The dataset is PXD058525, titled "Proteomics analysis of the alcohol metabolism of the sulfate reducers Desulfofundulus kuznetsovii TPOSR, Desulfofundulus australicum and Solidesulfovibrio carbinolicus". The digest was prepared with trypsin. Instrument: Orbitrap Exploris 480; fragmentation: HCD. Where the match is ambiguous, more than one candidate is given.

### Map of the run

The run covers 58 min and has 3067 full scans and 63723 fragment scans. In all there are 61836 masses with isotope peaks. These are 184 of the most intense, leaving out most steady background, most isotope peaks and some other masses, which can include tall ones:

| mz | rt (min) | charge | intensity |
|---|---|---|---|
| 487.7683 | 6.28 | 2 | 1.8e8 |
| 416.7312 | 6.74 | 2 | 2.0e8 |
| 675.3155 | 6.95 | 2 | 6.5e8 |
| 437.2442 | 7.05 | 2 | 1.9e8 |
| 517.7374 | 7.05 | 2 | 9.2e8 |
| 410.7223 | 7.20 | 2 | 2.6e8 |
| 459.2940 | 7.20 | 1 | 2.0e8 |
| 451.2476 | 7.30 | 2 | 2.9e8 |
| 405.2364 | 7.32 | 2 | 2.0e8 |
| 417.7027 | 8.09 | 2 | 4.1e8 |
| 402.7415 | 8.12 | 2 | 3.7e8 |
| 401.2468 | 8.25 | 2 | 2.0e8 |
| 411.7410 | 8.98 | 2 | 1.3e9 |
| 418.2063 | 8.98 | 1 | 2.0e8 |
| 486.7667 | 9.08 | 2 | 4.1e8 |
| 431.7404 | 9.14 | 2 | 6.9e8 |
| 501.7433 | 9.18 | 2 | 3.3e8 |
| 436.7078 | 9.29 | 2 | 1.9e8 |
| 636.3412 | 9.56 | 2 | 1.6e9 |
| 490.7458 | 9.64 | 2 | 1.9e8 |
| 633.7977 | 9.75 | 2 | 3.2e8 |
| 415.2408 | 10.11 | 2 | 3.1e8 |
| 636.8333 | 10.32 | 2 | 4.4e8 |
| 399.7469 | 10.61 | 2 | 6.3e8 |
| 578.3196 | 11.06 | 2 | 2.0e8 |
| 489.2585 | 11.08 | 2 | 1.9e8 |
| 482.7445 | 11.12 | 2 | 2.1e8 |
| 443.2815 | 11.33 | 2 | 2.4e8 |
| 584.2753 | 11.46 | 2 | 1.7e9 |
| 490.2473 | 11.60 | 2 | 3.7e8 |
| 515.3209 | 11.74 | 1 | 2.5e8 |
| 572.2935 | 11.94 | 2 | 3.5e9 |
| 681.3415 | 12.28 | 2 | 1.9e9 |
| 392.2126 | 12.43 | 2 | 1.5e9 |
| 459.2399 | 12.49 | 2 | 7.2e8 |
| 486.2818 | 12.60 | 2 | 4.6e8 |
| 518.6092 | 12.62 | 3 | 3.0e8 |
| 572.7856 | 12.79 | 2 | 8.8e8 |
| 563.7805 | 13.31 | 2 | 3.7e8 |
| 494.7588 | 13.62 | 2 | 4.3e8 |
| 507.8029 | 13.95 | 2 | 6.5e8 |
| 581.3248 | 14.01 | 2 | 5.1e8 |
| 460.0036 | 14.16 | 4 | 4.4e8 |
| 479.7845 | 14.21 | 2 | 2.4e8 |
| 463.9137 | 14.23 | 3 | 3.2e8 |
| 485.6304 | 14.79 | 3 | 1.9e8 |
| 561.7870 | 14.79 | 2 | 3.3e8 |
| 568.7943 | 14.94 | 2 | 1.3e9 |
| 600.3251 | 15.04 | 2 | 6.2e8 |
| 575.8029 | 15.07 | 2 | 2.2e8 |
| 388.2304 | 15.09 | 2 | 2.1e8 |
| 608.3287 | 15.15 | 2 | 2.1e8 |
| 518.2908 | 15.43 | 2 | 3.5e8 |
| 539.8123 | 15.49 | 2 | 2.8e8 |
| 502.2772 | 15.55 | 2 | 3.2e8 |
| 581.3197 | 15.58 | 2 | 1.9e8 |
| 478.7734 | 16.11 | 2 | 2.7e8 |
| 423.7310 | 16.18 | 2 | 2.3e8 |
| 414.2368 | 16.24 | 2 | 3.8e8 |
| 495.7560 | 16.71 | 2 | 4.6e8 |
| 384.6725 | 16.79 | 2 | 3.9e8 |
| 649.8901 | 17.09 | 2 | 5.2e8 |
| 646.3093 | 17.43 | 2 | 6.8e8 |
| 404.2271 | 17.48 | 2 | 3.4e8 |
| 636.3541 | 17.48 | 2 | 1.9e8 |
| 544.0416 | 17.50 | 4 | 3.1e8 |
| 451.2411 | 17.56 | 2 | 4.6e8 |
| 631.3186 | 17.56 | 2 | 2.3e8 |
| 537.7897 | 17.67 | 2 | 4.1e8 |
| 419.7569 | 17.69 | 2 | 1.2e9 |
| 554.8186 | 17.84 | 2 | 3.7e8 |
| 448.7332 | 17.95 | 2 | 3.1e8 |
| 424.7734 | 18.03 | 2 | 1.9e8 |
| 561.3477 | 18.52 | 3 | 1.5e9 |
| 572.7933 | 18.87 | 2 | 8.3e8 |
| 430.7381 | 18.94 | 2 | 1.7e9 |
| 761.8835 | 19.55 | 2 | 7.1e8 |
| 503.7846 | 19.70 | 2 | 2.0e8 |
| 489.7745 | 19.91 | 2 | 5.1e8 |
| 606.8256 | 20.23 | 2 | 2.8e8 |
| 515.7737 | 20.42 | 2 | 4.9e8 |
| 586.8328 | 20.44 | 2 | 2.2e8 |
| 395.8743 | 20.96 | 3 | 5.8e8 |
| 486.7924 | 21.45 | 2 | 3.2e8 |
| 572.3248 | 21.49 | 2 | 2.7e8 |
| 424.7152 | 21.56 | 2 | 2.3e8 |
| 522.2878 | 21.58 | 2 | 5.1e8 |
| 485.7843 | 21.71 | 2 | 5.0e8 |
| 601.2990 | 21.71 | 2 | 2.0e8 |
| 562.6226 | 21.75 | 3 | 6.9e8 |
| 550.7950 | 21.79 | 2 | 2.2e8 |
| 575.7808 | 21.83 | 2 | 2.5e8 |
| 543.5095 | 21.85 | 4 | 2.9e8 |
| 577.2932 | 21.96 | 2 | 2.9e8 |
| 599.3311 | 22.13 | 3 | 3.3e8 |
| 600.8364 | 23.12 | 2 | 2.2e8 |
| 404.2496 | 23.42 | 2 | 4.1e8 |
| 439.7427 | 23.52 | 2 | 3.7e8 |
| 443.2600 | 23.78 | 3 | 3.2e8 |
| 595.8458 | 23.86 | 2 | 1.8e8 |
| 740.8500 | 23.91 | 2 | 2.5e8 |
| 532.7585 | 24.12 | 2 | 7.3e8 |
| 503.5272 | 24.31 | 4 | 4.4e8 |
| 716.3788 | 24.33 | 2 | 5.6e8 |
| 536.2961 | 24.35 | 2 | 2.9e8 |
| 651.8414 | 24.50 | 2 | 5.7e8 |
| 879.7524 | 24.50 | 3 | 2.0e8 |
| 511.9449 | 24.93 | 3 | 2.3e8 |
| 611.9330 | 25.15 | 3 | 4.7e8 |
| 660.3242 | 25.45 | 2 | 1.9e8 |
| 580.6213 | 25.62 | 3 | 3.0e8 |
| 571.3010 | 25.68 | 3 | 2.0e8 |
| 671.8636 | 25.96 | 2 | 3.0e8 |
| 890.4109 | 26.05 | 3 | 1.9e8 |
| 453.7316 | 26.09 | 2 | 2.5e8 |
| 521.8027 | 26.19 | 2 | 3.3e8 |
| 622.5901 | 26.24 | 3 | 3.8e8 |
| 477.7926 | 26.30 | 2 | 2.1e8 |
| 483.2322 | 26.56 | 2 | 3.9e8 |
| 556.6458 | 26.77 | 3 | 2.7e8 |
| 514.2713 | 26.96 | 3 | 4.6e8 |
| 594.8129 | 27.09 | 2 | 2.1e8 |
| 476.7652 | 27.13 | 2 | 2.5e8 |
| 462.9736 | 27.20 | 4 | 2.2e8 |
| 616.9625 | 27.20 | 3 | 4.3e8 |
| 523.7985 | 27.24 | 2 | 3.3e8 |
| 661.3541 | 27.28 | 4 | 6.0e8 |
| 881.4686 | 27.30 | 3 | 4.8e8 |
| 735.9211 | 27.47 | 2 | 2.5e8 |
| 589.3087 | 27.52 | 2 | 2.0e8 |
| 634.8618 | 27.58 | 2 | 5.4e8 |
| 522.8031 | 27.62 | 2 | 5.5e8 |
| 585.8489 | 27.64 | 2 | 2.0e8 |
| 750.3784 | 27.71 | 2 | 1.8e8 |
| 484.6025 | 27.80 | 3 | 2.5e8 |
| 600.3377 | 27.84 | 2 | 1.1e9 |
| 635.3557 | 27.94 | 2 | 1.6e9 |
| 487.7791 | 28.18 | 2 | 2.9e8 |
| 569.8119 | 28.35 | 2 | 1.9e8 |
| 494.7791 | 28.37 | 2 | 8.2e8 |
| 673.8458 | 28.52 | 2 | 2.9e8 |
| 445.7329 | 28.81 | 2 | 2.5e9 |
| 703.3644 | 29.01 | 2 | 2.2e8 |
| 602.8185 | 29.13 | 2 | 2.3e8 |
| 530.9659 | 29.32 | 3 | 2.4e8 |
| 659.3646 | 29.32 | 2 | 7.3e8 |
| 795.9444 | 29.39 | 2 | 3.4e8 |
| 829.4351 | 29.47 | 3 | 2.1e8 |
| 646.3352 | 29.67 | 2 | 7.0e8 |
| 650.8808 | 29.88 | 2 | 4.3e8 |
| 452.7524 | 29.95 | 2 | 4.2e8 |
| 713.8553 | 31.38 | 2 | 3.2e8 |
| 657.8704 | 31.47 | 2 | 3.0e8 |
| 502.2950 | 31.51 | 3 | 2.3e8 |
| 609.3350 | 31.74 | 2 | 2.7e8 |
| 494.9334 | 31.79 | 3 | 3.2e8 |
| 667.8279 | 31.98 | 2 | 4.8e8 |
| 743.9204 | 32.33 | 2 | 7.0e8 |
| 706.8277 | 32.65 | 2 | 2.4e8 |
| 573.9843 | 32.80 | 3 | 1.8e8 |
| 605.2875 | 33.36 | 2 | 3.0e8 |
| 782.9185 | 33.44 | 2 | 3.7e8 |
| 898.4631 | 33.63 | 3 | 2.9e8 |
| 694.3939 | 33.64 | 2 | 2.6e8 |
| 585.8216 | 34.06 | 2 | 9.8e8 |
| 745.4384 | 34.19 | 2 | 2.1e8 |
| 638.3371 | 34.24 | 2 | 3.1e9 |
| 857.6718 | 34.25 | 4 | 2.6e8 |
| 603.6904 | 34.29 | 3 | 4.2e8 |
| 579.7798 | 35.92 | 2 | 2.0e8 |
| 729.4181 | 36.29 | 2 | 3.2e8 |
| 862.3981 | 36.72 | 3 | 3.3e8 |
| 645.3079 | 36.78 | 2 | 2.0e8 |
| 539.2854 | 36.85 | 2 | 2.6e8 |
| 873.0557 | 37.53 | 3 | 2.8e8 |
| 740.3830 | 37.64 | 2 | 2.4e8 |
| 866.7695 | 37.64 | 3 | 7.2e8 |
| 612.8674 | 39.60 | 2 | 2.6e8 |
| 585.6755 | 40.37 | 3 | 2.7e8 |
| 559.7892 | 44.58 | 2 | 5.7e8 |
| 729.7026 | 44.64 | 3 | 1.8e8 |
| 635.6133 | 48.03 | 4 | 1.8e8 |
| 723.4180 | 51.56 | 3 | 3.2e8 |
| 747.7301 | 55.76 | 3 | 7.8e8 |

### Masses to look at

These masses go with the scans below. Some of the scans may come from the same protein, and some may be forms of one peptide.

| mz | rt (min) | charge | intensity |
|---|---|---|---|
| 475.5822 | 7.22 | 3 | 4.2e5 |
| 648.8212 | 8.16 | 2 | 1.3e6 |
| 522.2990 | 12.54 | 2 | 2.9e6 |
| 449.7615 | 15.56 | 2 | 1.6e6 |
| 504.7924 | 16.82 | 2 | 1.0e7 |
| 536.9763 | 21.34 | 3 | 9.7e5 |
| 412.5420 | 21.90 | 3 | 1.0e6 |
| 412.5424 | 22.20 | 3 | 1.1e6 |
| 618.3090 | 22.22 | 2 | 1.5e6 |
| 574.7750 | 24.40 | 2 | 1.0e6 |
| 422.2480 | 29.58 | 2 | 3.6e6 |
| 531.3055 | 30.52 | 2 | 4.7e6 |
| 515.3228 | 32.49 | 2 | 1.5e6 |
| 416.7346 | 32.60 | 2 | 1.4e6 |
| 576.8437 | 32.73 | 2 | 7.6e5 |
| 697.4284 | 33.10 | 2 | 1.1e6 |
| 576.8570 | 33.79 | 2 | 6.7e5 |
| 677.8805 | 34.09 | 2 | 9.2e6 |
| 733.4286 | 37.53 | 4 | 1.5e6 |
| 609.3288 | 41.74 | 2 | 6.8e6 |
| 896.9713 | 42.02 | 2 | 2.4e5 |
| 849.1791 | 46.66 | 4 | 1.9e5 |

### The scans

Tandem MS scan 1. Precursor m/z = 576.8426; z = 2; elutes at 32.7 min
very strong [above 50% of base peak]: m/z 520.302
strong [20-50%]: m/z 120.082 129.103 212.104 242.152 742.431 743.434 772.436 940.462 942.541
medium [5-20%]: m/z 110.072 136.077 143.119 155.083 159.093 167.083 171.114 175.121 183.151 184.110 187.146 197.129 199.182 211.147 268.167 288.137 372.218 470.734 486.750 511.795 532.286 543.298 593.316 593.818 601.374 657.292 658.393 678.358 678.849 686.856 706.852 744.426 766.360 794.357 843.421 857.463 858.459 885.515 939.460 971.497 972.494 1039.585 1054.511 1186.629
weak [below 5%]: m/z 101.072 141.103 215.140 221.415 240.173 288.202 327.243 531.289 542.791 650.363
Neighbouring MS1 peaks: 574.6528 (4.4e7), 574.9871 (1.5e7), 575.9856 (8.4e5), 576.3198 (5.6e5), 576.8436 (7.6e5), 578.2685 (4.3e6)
Interpretation: LPGINGLEALR
Chance of being right: 0.99
From: Response regulator (C3Y92_03240, A0A4P6HMI4, Solidesulfovibrio carbinolicus)
Assigned peaks:
y1 175.121
a2 183.151
b2 211.147
a3 240.173
b3 268.167
y2 288.202
y10-NH3^2 511.795
y10^2 520.302
y5 601.374
y6 658.393
y7 772.436
y8 885.515
y9 942.541
y10 1039.585

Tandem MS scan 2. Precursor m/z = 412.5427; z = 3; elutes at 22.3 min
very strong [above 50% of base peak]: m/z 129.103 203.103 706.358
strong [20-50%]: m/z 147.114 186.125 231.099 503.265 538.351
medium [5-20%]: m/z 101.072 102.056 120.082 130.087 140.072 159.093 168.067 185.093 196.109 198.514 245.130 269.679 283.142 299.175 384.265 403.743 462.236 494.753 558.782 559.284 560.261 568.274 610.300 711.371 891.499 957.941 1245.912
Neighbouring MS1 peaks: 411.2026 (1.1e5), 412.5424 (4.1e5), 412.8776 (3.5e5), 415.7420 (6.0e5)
Interpretation: TENGKPFWEK
Chance of being right: 0.90
From: ABC transporter substrate-binding protein (C3Y92_03725, A0A4P6HKJ3, Solidesulfovibrio carbinolicus)
Assigned peaks:
Imm-E 102.056
Imm-F 120.082
y1-H2O 129.103
y1-NH3 130.087
y1 147.114
Imm-W 159.093
int GK 186.125
a2 203.103
b2 231.099
int PF 245.130
y3 462.236
y8-NH3^2 494.753
y8^2 503.265
y9-H2O^2 558.782
y9-H2O^2 iso1 559.284
y5 706.358

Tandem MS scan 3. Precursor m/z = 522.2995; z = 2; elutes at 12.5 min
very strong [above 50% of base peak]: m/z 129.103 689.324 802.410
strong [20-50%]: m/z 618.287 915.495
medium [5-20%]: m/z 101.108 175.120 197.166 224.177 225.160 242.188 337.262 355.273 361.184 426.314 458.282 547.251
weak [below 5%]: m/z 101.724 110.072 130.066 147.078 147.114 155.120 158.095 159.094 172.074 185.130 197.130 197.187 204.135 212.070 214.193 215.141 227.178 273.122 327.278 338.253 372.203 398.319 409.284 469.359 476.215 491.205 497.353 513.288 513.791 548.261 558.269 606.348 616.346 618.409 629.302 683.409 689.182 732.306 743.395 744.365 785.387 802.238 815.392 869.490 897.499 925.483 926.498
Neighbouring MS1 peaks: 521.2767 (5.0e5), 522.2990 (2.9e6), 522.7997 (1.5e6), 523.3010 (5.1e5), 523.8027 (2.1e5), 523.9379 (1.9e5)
Interpretation: KLLAAADADR
Chance of being right: 0.99
From: Response regulator (C3Y92_03240, A0A4P6HMI4, Solidesulfovibrio carbinolicus)
Assigned peaks:
a1 101.108
y1-NH3 158.095
y1 175.120
int LA 185.130
a2 214.193
b2-H2O 224.177
b2-NH3 225.160
int LL 227.178
b2 242.188
y2-NH3 273.122
a3 327.278
b3-H2O 337.262
b3 355.273
y3 361.184
b4-NH3 409.284
b4 426.314
y4 476.215
b5 497.353
parent-H2O^2 513.288
parent-NH3^2 513.791
y5 547.251
y6 618.287
b7 683.409
y7 689.324
y8-NH3 785.387
y8 802.410
y9 915.495

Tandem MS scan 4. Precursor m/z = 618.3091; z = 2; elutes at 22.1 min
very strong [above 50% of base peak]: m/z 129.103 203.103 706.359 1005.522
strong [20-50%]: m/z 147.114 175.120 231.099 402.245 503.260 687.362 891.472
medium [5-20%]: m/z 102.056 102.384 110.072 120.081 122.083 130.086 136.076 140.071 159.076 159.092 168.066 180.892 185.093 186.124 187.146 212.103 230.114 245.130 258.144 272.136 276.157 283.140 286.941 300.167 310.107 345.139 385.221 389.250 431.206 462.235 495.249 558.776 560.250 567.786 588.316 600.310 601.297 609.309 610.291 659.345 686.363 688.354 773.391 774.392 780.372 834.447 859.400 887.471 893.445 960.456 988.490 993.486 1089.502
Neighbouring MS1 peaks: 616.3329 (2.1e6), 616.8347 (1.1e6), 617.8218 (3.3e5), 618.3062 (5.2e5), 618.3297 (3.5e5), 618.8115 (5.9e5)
The same neutral mass as scan 2, in a different charge state and at about the same time. Recurring here: that scan's b2, y1, y3, y5 and y8^2.
Interpretation: TENGKPFWEK
Chance of being right: 0.99
From: ABC transporter substrate-binding protein (C3Y92_03725, A0A4P6HKJ3, Solidesulfovibrio carbinolicus)
Assigned peaks:
Imm-E 102.056
Imm-F 120.081
y1-H2O 129.103
y1-NH3 130.086
y1 147.114
Imm-W 159.092
int GK 186.124
a2 203.103
b2 231.099
int PF 245.130
y2-H2O 258.144
y2 276.157
int NGK 300.167
b3 345.139
y3 462.235
y8^2 503.260
y9-H2O^2 558.776
int PFWE 560.250
y9^2 567.786
y4 609.309
b6-NH3 610.291
y5-H2O 688.354
y5 706.359
b7 774.392
y6 834.447
y7 891.472
b8 960.456
y8-NH3 988.490
y8 1005.522
b9 1089.502

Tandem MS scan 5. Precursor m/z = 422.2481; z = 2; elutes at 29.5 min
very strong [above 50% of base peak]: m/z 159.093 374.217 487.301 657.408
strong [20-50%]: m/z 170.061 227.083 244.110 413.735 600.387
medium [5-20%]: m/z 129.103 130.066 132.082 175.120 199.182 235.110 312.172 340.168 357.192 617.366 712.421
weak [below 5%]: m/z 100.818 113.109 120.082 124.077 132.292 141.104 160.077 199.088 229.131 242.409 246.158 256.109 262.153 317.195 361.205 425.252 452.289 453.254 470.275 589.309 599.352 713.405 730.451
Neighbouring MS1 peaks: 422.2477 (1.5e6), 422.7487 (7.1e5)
Interpretation: WGLLGAAR
Chance of being right: 0.99
From: NADH-quinone oxidoreductase subunit H (nuoH, A0A4V0YQZ7, Solidesulfovibrio carbinolicus)
Assigned peaks:
Imm-W 159.093
y1 175.120
y2-NH3 229.131
b2 244.110
y2 246.158
y3 317.195
b3 357.192
y4 374.217
parent-NH3^2 413.735
b4 470.275
y5 487.301
y6 600.387
y7 657.408

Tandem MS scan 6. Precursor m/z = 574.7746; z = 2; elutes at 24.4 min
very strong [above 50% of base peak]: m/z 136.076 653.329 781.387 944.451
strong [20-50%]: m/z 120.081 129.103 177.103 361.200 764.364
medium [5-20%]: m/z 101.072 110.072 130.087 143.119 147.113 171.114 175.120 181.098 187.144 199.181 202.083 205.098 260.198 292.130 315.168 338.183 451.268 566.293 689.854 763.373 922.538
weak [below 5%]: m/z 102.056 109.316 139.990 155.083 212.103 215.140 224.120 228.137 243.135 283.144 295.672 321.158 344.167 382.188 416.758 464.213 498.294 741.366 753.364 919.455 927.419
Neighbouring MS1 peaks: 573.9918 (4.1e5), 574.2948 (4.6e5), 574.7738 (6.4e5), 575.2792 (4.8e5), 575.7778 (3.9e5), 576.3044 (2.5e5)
Interpretation: GFYQSDIYR
Chance of being right: 0.99
From: Response regulator (C3Y92_03240, A0A4P6HMI4, Solidesulfovibrio carbinolicus)
Assigned peaks:
Imm-Q 101.072
Imm-F 120.081
Imm-Y 136.076
y1 175.120
a2 177.103
b2 205.098
int YQ 292.130
y2-NH3 321.158
y2 338.183
y6-H2O^2 382.188
y3 451.268
y7-NH3^2 464.213
y4 566.293
y5 653.329
y6-H2O 763.373
y6-NH3 764.364
y6 781.387
y7-NH3 927.419
y7 944.451

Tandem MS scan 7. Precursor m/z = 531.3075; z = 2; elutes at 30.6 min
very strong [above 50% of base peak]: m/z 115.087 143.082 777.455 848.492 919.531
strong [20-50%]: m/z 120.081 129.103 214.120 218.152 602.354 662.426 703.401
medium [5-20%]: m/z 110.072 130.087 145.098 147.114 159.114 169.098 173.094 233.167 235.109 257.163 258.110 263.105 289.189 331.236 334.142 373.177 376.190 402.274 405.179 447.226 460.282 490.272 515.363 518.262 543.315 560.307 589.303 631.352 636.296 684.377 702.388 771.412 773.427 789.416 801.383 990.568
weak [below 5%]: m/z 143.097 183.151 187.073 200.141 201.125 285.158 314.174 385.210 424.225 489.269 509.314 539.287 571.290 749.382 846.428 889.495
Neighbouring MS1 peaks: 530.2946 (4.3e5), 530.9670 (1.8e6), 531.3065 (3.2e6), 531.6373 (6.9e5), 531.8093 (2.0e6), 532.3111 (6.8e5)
Interpretation: AAAADFLLAAK
Chance of being right: 0.99
From: Response regulator (C3Y92_03240, A0A4P6HMI4, Solidesulfovibrio carbinolicus)
Assigned peaks:
a2 115.087
Imm-F 120.081
y1-H2O 129.103
y1-NH3 130.087
b2 143.082
y1 147.114
int AD 187.073
y2-H2O 200.141
y2-NH3 201.125
b3 214.120
y2 218.152
a4 257.163
int AAD 258.110
b4 285.158
y3 289.189
int ADF 334.142
int DFL 376.190
y4 402.274
int AADF 405.179
int ADFL 447.226
y5 515.363
y6 662.426
b8 773.427
y7 777.455
y8 848.492
y9 919.531
y10 990.568
Further peaks fit a co-eluting peptide: DFKPTLSVTAAELAK/3 at m/z 530.97, with b2 263.105, y3 331.236, y4 460.282, b5 589.303, y6 602.354, b6 702.388, y7 703.401, b7 789.416

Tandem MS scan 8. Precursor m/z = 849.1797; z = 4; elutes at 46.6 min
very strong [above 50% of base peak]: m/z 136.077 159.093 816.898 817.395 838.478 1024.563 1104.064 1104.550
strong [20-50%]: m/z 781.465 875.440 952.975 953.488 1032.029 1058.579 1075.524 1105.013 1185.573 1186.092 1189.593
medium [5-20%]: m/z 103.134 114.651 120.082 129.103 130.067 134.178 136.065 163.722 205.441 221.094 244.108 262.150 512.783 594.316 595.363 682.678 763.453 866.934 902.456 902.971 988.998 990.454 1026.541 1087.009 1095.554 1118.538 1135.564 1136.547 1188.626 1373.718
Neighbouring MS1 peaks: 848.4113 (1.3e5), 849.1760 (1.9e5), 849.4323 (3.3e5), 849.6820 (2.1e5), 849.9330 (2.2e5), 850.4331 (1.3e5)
Interpretation: RPELVSVGWYGSSATAMLDAIAKDPESAAAAMK
Chance of being right: 0.99
From: ABC transporter substrate-binding protein (C3Y92_03725, A0A4P6HKJ3, Solidesulfovibrio carbinolicus)
Assigned peaks:
y1-H2O 129.103
Imm-Y 136.077
Imm-W 159.093
int YG 221.094
int GW 244.108
b9^2 512.783
b10^2 594.316
b5 595.363
b7-H2O 763.453
b7 781.465
b8 838.478
y17^2 866.934
y9 875.440
y18^2 902.456
y19^2 952.975
b18^2 953.488
y10 990.454
b9 1024.563
y21^2 1032.029
y22^2 1075.524
y11 1118.538
y24^2 1185.573
y12 1189.593
y14 1373.718

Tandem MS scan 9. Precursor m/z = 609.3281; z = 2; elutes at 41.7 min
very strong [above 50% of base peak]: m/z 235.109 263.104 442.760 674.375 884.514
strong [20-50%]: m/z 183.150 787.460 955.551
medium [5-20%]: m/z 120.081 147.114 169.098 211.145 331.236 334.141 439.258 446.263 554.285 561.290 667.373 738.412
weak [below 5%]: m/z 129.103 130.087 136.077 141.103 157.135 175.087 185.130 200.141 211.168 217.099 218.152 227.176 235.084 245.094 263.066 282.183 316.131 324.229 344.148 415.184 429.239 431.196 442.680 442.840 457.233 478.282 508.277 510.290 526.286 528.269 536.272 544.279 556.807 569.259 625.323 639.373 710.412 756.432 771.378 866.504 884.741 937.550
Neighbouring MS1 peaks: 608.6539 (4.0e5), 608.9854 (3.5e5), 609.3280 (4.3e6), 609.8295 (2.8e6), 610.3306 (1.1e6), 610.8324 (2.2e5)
Interpretation: DFAPILDDLAK
Chance of being right: 0.99
From: ABC transporter substrate-binding protein (C3Y92_03725, A0A4P6HKJ3, Solidesulfovibrio carbinolicus)
Assigned peaks:
Imm-F 120.081
y1-H2O 129.103
y1-NH3 130.087
int AP-CO 141.103
y1 147.114
int LA-CO 157.135
int AP 169.098
int PI-CO 183.150
int LA 185.130
y2-H2O 200.141
int PI 211.145
y2 218.152
int IL 227.176
a2 235.109
b2-H2O 245.094
b2 263.104
int API 282.183
b3-H2O 316.131
int PIL 324.229
y3 331.236
b3 334.141
int LDD 344.148
int DDLA 415.184
y4-NH3 429.239
b4 431.196
int PILD 439.258
y8^2 442.760
y4 446.263
int ILDD 457.233
y9^2 478.282
b5 544.279
int PILDD 554.285
y5 561.290
int PILDDL 667.373
y6 674.375
y7 787.460
y8-H2O 866.504
y8 884.514
y9 955.551

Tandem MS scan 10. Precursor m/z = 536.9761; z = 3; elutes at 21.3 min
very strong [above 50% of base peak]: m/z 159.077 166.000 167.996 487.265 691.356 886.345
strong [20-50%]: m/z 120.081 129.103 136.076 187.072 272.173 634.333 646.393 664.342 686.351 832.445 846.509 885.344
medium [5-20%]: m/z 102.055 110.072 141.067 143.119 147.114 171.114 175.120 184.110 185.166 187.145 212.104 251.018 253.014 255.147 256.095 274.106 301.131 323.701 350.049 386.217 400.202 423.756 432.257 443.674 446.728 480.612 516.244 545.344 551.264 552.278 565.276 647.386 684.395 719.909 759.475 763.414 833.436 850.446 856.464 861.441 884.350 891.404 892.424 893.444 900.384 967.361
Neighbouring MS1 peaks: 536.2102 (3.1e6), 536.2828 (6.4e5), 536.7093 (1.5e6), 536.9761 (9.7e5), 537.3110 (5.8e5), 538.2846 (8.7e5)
Interpretation: VAAHDGLVSLTIERK
Chance of being right: 0.99
From: Response regulator (C3Y92_03240, A0A4P6HMI4, Solidesulfovibrio carbinolicus)
Assigned peaks:
Imm-E 102.055
Imm-H 110.072
y1-H2O 129.103
a2 143.119
y1 147.114
b2 171.114
y5^2 323.701
y7^2 423.756
y3 432.257
y4 545.344
b6 551.264
y5 646.393
b7 664.342
y12^2 684.395
y13^2 719.909
y6 759.475
b8 763.414
b9-H2O 832.445
y7 846.509
b9 850.446

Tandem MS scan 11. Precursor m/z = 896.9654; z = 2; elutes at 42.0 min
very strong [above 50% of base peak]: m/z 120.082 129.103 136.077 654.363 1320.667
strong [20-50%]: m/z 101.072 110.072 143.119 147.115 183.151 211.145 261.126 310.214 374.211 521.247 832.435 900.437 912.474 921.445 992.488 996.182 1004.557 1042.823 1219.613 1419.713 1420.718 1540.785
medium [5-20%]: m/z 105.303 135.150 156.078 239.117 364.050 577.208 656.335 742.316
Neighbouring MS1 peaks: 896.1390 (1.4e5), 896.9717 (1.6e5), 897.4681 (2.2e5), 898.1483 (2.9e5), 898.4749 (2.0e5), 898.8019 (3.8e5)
Interpretation: YPLVTGGLAQAFEAAER
Chance of being right: 0.90
From: Anaerobic ribonucleoside-triphosphate reductase activating protein (C3Y92_19205, A0A4P6HPM0, Solidesulfovibrio carbinolicus)
Assigned peaks:
Imm-Q 101.072
Imm-F 120.082
Imm-Y 136.077
b2 261.126
int PLV 310.214
b3 374.211
y8 921.445
y9 992.488
y12 1219.613
y13 1320.667
y14 1419.713
y14 iso1 1420.718

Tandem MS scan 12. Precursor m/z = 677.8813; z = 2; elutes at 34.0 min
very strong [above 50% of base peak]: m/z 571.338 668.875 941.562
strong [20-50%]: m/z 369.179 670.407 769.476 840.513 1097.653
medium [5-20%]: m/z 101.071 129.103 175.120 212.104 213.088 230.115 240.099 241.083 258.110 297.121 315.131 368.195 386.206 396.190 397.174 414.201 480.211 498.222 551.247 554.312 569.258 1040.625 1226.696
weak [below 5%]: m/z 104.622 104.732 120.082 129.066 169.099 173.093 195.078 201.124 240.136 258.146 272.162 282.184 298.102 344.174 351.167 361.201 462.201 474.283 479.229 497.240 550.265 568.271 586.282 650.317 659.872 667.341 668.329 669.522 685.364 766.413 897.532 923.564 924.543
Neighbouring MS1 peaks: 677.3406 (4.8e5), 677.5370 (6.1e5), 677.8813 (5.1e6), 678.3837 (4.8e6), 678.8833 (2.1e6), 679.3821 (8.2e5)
Interpretation: QEGVTAVVPLWR
Chance of being right: 0.99
From: ABC transporter substrate-binding protein (C3Y92_03725, A0A4P6HKJ3, Solidesulfovibrio carbinolicus)
Assigned peaks:
a1 101.071
int TA 173.093
y1 175.120
int VT 201.124
a2 230.115
b2-H2O 240.099
int GVT-H2O 240.136
b2-NH3 241.083
b2 258.110
int GVT 258.146
int VTA 272.162
b3-H2O 297.121
b3-NH3 298.102
b3 315.131
y2-NH3 344.174
y2 361.201
a4 386.206
b4-H2O 396.190
b4-NH3 397.174
b4 414.201
y3 474.283
b5-H2O 497.240
b5-NH3 498.222
y4-NH3 554.312
b6-H2O 568.271
b6-NH3 569.258
y4 571.338
b6 586.282
b7-H2O 667.341
b7-NH3 668.329
parent-H2O^2 668.875
y5 670.407
b8-H2O 766.413
y6 769.476
y7 840.513
y8-NH3 924.543
y8 941.562
y9 1040.625
y10 1097.653
y11 1226.696

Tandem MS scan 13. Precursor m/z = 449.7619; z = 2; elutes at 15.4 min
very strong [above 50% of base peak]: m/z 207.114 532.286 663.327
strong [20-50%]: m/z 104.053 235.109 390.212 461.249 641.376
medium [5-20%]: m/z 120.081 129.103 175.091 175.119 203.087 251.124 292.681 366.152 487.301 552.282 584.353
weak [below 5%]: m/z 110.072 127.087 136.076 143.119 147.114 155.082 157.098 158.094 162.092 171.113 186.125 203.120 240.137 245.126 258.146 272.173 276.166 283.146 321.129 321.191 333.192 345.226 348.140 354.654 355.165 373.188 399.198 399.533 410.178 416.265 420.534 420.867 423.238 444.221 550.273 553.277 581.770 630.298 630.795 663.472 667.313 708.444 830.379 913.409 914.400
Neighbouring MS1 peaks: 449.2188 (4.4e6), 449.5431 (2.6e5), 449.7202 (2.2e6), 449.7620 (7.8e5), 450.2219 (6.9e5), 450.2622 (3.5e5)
Interpretation: SGLGPAAVAR
Chance of being right: 0.99
From: Response regulator (C3Y92_03240, A0A4P6HMI4, Solidesulfovibrio carbinolicus)
Assigned peaks:
y1-NH3 158.094
y1 175.119
b3-H2O 240.137
b3 258.146
y6^2 292.681
y7^2 321.191
y3 345.226
y4 416.265
y5 487.301
y6 584.353
y7 641.376
Further peaks fit a co-eluting peptide: SFMAAGASR/2 at m/z 449.22, with b2 235.109, y3 333.192, b3 366.152, y4 390.212, y5 461.249, y6 532.286, y7 663.327

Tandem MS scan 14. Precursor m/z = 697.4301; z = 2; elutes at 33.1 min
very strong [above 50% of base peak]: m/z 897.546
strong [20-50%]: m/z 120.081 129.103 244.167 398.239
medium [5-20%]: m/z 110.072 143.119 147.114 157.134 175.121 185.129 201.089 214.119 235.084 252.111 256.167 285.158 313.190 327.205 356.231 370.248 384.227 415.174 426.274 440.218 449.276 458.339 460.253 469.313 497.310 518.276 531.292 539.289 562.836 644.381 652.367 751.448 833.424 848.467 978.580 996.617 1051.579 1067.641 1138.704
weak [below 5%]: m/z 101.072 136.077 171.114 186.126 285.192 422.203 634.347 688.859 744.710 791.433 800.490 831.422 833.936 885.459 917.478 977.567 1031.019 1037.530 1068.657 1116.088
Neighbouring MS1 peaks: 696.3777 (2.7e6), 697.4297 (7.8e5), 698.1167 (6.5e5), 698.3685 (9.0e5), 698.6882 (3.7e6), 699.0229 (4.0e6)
Interpretation: AIAAAVPGVADVLVK
Chance of being right: 0.99
From: Response regulator (C3Y92_03240, A0A4P6HMI4, Solidesulfovibrio carbinolicus)
Assigned peaks:
y1-H2O 129.103
y1 147.114
a2 157.134
b2 185.129
int AAA 214.119
b3 256.167
int AAAV 313.190
b4 327.205
a5 370.248
b5 398.239
int PGVAD 440.218
y9^2 449.276
y4 458.339
a6 469.313
b6 497.310
int PGVADV 539.289
y8 800.490
y9 897.546
y10 996.617
y11 1067.641
y12 1138.704

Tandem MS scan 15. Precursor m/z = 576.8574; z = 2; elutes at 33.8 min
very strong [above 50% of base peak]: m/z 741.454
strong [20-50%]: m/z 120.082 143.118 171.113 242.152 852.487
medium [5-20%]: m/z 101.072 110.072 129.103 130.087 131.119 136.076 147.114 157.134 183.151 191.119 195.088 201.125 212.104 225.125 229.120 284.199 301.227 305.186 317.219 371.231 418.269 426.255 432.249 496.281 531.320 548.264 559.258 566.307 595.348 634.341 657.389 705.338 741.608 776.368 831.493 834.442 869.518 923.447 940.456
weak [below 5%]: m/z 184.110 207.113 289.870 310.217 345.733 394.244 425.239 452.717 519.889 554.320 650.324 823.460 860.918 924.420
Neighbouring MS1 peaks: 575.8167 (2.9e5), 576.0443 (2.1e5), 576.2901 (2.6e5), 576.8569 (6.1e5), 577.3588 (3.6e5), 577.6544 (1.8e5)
Interpretation: GLLQPIVDAVK
Chance of being right: 0.99
From: NADH-quinone oxidoreductase subunit H (nuoH, A0A4V0YQZ7, Solidesulfovibrio carbinolicus)
Assigned peaks:
Imm-Q 101.072
y1-H2O 129.103
y1-NH3 130.087
a2 143.118
y1 147.114
b2 171.113
int LQ 242.152
b3 284.199
int PIV 310.217
y3 317.219
y7^2 371.231
b4-H2O 394.244
int PIVD 425.239
y8-H2O^2 426.255
y4 432.249
int PIVDA 496.281
y5 531.320
int PIVDAV 595.348
y7 741.454
y8-NH3 852.487
y8 869.518

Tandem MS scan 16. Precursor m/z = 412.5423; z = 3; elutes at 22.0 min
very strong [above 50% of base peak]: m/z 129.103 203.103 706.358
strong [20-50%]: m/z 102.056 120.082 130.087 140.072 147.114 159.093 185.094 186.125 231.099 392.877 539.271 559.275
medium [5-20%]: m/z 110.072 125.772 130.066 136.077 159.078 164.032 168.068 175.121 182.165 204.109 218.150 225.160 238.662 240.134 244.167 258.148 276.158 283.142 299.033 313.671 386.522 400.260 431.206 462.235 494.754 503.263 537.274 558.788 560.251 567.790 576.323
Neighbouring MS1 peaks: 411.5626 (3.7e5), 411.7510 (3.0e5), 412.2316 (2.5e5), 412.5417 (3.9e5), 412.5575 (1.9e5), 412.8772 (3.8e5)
The same precursor as scan 2 and at about the same time. The peaks in common include that scan's b2, y1, y3, y5 and y8^2.
Interpretation: TENGKPFWEK
Chance of being right: 0.99
From: ABC transporter substrate-binding protein (C3Y92_03725, A0A4P6HKJ3, Solidesulfovibrio carbinolicus)
Assigned peaks:
Imm-E 102.056
Imm-F 120.082
y1-H2O 129.103
y2-NH3^2 130.066
y1-NH3 130.087
y1 147.114
Imm-W 159.093
int GK 186.125
a2 203.103
a2 iso1 204.109
b2 231.099
y2-H2O 258.148
y2 276.158
y3 462.235
y8-NH3^2 494.754
y8^2 503.263
y9-H2O^2 558.788
y9-NH3^2 559.275
int PFWE 560.251
y9^2 567.790
y5 706.358

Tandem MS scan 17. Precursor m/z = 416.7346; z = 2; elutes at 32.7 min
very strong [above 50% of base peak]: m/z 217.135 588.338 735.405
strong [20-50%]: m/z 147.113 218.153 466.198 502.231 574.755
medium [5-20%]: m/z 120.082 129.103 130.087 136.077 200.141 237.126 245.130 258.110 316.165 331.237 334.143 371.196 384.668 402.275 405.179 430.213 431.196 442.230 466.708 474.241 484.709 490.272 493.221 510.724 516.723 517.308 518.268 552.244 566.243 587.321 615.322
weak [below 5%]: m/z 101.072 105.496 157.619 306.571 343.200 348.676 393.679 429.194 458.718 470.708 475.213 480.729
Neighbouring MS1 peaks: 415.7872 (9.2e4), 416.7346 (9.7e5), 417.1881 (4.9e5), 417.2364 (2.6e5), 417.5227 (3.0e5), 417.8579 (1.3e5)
Interpretation: AMLDAIAK
Chance of being right: 0.98
From: ABC transporter substrate-binding protein (C3Y92_03725, A0A4P6HKJ3, Solidesulfovibrio carbinolicus)
Assigned peaks:
y1-H2O 129.103
y1-NH3 130.087
y1 147.113
y2-H2O 200.141
y2 218.153
b3 316.165
y3 331.237
int DAIA 371.196
y4 402.275
b4 431.196
a5 474.241
b5 502.231
y5 517.308
b6 615.322

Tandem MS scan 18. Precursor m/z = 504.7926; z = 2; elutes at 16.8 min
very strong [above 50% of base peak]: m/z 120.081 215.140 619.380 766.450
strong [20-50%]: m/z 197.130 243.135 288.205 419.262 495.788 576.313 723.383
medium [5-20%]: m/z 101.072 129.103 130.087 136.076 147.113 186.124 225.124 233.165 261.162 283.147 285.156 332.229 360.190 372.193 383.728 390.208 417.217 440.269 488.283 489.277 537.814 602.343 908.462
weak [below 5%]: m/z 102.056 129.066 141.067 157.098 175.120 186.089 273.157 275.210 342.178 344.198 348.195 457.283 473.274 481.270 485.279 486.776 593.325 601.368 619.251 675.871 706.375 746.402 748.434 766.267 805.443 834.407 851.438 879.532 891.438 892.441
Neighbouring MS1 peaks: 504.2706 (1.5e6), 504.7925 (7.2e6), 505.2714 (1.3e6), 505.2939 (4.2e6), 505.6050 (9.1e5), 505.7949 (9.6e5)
Interpretation: ELFLSSGKK
Chance of being right: 0.99
From: ABC transporter substrate-binding protein (C3Y92_03725, A0A4P6HKJ3, Solidesulfovibrio carbinolicus)
Assigned peaks:
a1 102.056
Imm-F 120.081
y1-H2O 129.103
y1-NH3 130.087
y1 147.113
int GK 186.124
a2 215.140
b2-H2O 225.124
int LF-CO 233.165
b2 243.135
int LF 261.162
int SGK 273.157
y2 275.210
y3 332.229
int FLS 348.195
int SSGK 360.190
b3-H2O 372.193
y7^2 383.728
b3 390.208
y4 419.262
y8^2 440.269
b4-H2O 485.279
y5-H2O 488.283
parent-H2O^2 495.788
y6-H2O 601.368
y6 619.380
y7-H2O 748.434
y7 766.450
y8 879.532
Further peaks fit a co-eluting peptide: VGQFSVTNR/2 at m/z 504.27, with b2 157.098, y1 175.120, b3 285.156, y4 489.277, y5 576.313, y6 723.383, y7 851.438, y8 908.462

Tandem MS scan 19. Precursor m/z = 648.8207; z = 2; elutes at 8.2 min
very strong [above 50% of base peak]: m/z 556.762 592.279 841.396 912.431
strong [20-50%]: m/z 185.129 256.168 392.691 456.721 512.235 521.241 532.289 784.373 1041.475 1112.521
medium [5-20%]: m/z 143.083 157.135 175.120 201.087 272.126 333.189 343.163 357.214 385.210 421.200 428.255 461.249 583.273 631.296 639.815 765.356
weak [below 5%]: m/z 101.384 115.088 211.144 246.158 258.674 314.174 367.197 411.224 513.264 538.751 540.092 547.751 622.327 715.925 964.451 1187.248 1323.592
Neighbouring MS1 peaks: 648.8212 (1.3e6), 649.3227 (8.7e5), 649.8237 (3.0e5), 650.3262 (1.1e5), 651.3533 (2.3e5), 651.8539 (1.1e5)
Interpretation: LAAEAGHDAQSAR
Chance of being right: 0.99
From: Response regulator (C3Y92_03240, A0A4P6HMI4, Solidesulfovibrio carbinolicus)
Assigned peaks:
int AA-CO 115.088
int AA 143.083
a2 157.135
y1 175.120
b2 185.129
int AE 201.087
y2 246.158
b3 256.168
int AAE 272.126
y3 333.189
int AAEA 343.163
a4 357.214
b4-H2O 367.197
b4 385.210
y7^2 392.691
y8^2 421.200
y9^2 456.721
y4 461.249
y10-H2O^2 512.235
b6 513.264
y10^2 521.241
y5 532.289
y11-H2O^2 547.751
y11^2 556.762
y12-H2O^2 583.273
y12^2 592.279
parent-H2O^2 639.815
b8 765.356
y7 784.373
y8 841.396
y9 912.431
b10 964.451
y10 1041.475
y11 1112.521

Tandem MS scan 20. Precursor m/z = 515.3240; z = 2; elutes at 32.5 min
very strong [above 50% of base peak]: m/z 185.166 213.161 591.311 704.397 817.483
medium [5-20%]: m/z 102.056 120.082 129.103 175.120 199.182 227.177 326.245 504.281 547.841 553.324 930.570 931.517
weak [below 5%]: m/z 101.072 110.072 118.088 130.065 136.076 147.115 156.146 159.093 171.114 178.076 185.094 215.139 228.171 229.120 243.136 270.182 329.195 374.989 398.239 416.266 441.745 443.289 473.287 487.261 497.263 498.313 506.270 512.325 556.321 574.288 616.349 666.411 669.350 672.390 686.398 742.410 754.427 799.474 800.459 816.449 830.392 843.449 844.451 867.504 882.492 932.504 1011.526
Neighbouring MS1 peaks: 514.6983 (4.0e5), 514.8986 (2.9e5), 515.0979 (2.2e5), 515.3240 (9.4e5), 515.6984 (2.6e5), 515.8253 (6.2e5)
Interpretation: VLLLSSLER
Chance of being right: 0.99
From: Response regulator (C3Y92_03240, A0A4P6HMI4, Solidesulfovibrio carbinolicus)
Assigned peaks:
Imm-E 102.056
y1 175.120
a2 185.166
int LL-CO 199.182
b2 213.161
int LE-CO 215.139
int LL 227.177
int LE 243.136
b3 326.245
y4 504.281
y5-NH3 574.288
y5 591.311
y6 704.397
y7-H2O 799.474
y7-NH3 800.459
y7 817.483
y8 930.570
Further peaks fit a co-eluting peptide: VKLSATARPVAVQELESELHQLR/5 at m/z 515.70, with b2 228.171, y3 416.266, y4 553.324, y5 666.411, y8 1011.526

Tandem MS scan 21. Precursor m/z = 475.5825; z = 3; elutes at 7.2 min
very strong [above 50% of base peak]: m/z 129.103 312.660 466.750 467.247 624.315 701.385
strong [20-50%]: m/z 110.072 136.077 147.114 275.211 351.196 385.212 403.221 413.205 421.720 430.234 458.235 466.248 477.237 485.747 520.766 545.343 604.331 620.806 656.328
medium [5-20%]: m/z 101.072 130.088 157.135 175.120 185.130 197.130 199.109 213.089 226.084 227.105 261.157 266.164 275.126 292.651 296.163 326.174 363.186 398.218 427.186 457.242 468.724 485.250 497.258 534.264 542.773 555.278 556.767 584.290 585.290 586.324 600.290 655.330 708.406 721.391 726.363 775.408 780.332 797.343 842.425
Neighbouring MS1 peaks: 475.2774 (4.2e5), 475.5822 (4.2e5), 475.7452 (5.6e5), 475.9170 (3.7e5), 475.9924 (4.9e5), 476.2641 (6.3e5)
Against scan 19, this peptide measures about 128.10 Da heavier. Recurring here: scan 19's b2 and b4. Shifted by that mass, divided by the ion's charge: scan 19's y8^2 to 485.250 (y9^2 here), y9^2 to 520.766 (y10^2 here), y10^2 to 585.290 (y11^2 here), y11^2 to 620.806 (y12^2 here), y12^2 to 656.328 (y13^2 here).
Interpretation: LAAEAGHDAQSARK
Chance of being right: 0.99
From: Response regulator (C3Y92_03240, A0A4P6HMI4, Solidesulfovibrio carbinolicus)
Assigned peaks:
Imm-Q 101.072
Imm-H 110.072
y1-H2O 129.103
y1-NH3 130.088
y1 147.114
a2 157.135
b2 185.130
b4 385.212
y9^2 485.250
y10^2 520.766
y11^2 585.290
y12^2 620.806
y13^2 656.328
y7 775.408

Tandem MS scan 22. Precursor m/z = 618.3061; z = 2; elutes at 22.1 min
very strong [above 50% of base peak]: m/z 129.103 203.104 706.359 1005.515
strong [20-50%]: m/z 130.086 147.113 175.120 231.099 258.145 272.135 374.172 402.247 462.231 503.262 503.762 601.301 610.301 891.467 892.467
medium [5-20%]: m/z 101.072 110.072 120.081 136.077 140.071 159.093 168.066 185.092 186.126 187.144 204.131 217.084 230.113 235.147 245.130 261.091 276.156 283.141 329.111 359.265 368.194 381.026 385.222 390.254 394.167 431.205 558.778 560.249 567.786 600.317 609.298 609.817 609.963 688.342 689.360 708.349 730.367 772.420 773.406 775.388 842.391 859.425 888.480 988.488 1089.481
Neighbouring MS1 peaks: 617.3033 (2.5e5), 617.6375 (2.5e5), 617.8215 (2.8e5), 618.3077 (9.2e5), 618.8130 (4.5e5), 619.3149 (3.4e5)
The same precursor as scan 4 and at about the same time. The peaks in common include that scan's y2, y3, y4, y5, y7, y8, y8^2 and y9^2.
Interpretation: TENGKPFWEK
Chance of being right: 0.90
From: ABC transporter substrate-binding protein (C3Y92_03725, A0A4P6HKJ3, Solidesulfovibrio carbinolicus)
Assigned peaks:
Imm-F 120.081
y1-H2O 129.103
y1-NH3 130.086
y1 147.113
Imm-W 159.093
int GK 186.126
a2 203.104
b2 231.099
int PF 245.130
y2-H2O 258.145
y2 276.156
int PFW 431.205
y3 462.231
y8^2 503.262
y8^2 iso1 503.762
y9-H2O^2 558.778
int PFWE 560.249
y9^2 567.786
y4 609.298
y5-H2O 688.342
y5 706.359
y7 891.467
y7 iso1 892.467
y8-NH3 988.488
y8 1005.515
b9 1089.481

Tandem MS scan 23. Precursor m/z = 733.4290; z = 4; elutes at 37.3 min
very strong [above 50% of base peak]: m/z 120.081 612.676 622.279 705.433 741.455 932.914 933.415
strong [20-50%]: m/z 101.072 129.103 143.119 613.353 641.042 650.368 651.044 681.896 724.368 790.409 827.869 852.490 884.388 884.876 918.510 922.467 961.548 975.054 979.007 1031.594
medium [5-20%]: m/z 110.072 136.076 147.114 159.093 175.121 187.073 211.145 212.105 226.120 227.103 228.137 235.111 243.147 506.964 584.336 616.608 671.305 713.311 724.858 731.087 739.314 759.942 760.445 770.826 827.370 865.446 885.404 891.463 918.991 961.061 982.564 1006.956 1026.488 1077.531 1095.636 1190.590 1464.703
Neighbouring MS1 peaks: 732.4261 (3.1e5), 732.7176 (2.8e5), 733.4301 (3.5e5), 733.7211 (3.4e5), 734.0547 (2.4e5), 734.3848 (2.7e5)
Interpretation: VAGHVQLRPGPLHVGPYGLLQPIVDAVK
Chance of being right: 0.90
From: NADH-quinone oxidoreductase subunit H (nuoH, A0A4V0YQZ7, Solidesulfovibrio carbinolicus)
Assigned peaks:
Imm-Q 101.072
Imm-H 110.072
y1-H2O 129.103
Imm-Y 136.076
a2 143.119
y1 147.114
b3 228.137
b15^3 506.964
b18^3 612.676
b19^3 650.368
b13^2 681.896
y7 741.455
b15^2 759.942
b15^2 iso1 760.445
y8-NH3 852.490
b18^2 918.510
b19^2 975.054
b20^2 1031.594
b21^2 1095.636

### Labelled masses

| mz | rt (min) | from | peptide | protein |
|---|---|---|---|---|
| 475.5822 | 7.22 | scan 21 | LAAEAGHDAQSARK | Response regulator (A0A4P6HMI4) |
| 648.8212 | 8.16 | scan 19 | LAAEAGHDAQSAR | Response regulator (A0A4P6HMI4) |
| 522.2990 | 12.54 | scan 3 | KLLAAADADR | Response regulator (A0A4P6HMI4) |
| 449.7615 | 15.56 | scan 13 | SGLGPAAVAR | Response regulator (A0A4P6HMI4) |
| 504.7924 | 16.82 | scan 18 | ELFLSSGKK | ABC transporter substrate-binding protein (A0A4P6HKJ3) |
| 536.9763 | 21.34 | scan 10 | VAAHDGLVSLTIERK | Response regulator (A0A4P6HMI4) |
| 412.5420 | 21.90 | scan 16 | TENGKPFWEK | ABC transporter substrate-binding protein (A0A4P6HKJ3) |
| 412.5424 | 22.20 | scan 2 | TENGKPFWEK | ABC transporter substrate-binding protein (A0A4P6HKJ3) |
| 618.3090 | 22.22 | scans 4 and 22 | TENGKPFWEK | ABC transporter substrate-binding protein (A0A4P6HKJ3) |
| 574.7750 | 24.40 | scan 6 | GFYQSDIYR | Response regulator (A0A4P6HMI4) |
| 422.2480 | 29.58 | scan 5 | WGLLGAAR | nuoH |
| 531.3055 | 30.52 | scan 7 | AAAADFLLAAK | Response regulator (A0A4P6HMI4) |
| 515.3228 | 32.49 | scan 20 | VLLLSSLER | Response regulator (A0A4P6HMI4) |
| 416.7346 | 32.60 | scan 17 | AMLDAIAK | ABC transporter substrate-binding protein (A0A4P6HKJ3) |
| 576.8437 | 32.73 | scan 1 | LPGINGLEALR | Response regulator (A0A4P6HMI4) |
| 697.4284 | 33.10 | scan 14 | AIAAAVPGVADVLVK | Response regulator (A0A4P6HMI4) |
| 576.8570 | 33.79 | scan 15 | GLLQPIVDAVK | nuoH |
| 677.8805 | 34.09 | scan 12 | QEGVTAVVPLWR | ABC transporter substrate-binding protein (A0A4P6HKJ3) |
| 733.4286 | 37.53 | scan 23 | VAGHVQLRPGPLHVGPYGLLQPIVDAVK | nuoH |
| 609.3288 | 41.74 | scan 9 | DFAPILDDLAK | ABC transporter substrate-binding protein (A0A4P6HKJ3) |
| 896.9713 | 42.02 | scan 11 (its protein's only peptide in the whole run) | YPLVTGGLAQAFEAAER | Anaerobic ribonucleoside-triphosphate reductase activating protein (A0A4P6HPM0) (rests on one peptide) |
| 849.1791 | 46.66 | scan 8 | RPELVSVGWYGSSATAMLDAIAKDPESAAAAMK | ABC transporter substrate-binding protein (A0A4P6HKJ3) |

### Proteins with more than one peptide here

- Scans 1, 3, 6, 7, 10, 13, 14, 19, 20 and 21: 10 peptides of Response regulator (C3Y92_03240, A0A4P6HMI4, Solidesulfovibrio carbinolicus). These scans cover residues 43-52, 121-143, 197-207, 221-244, 248-262, 266-274 and 335-345 of its 411 residues.
- Scans 2, 4, 8, 9, 12, 16, 17, 18 and 22: 6 peptides of ABC transporter substrate-binding protein (C3Y92_03725, A0A4P6HKJ3, Solidesulfovibrio carbinolicus). These scans cover residues 173-184, 219-229, 263-295, 395-404 and 417-425 of its 425 residues.
- Scans 5, 15 and 23: 3 peptides of NADH-quinone oxidoreductase subunit H (nuoH, A0A4V0YQZ7, Solidesulfovibrio carbinolicus). These scans cover residues 40-67 and 142-149 of its 328 residues.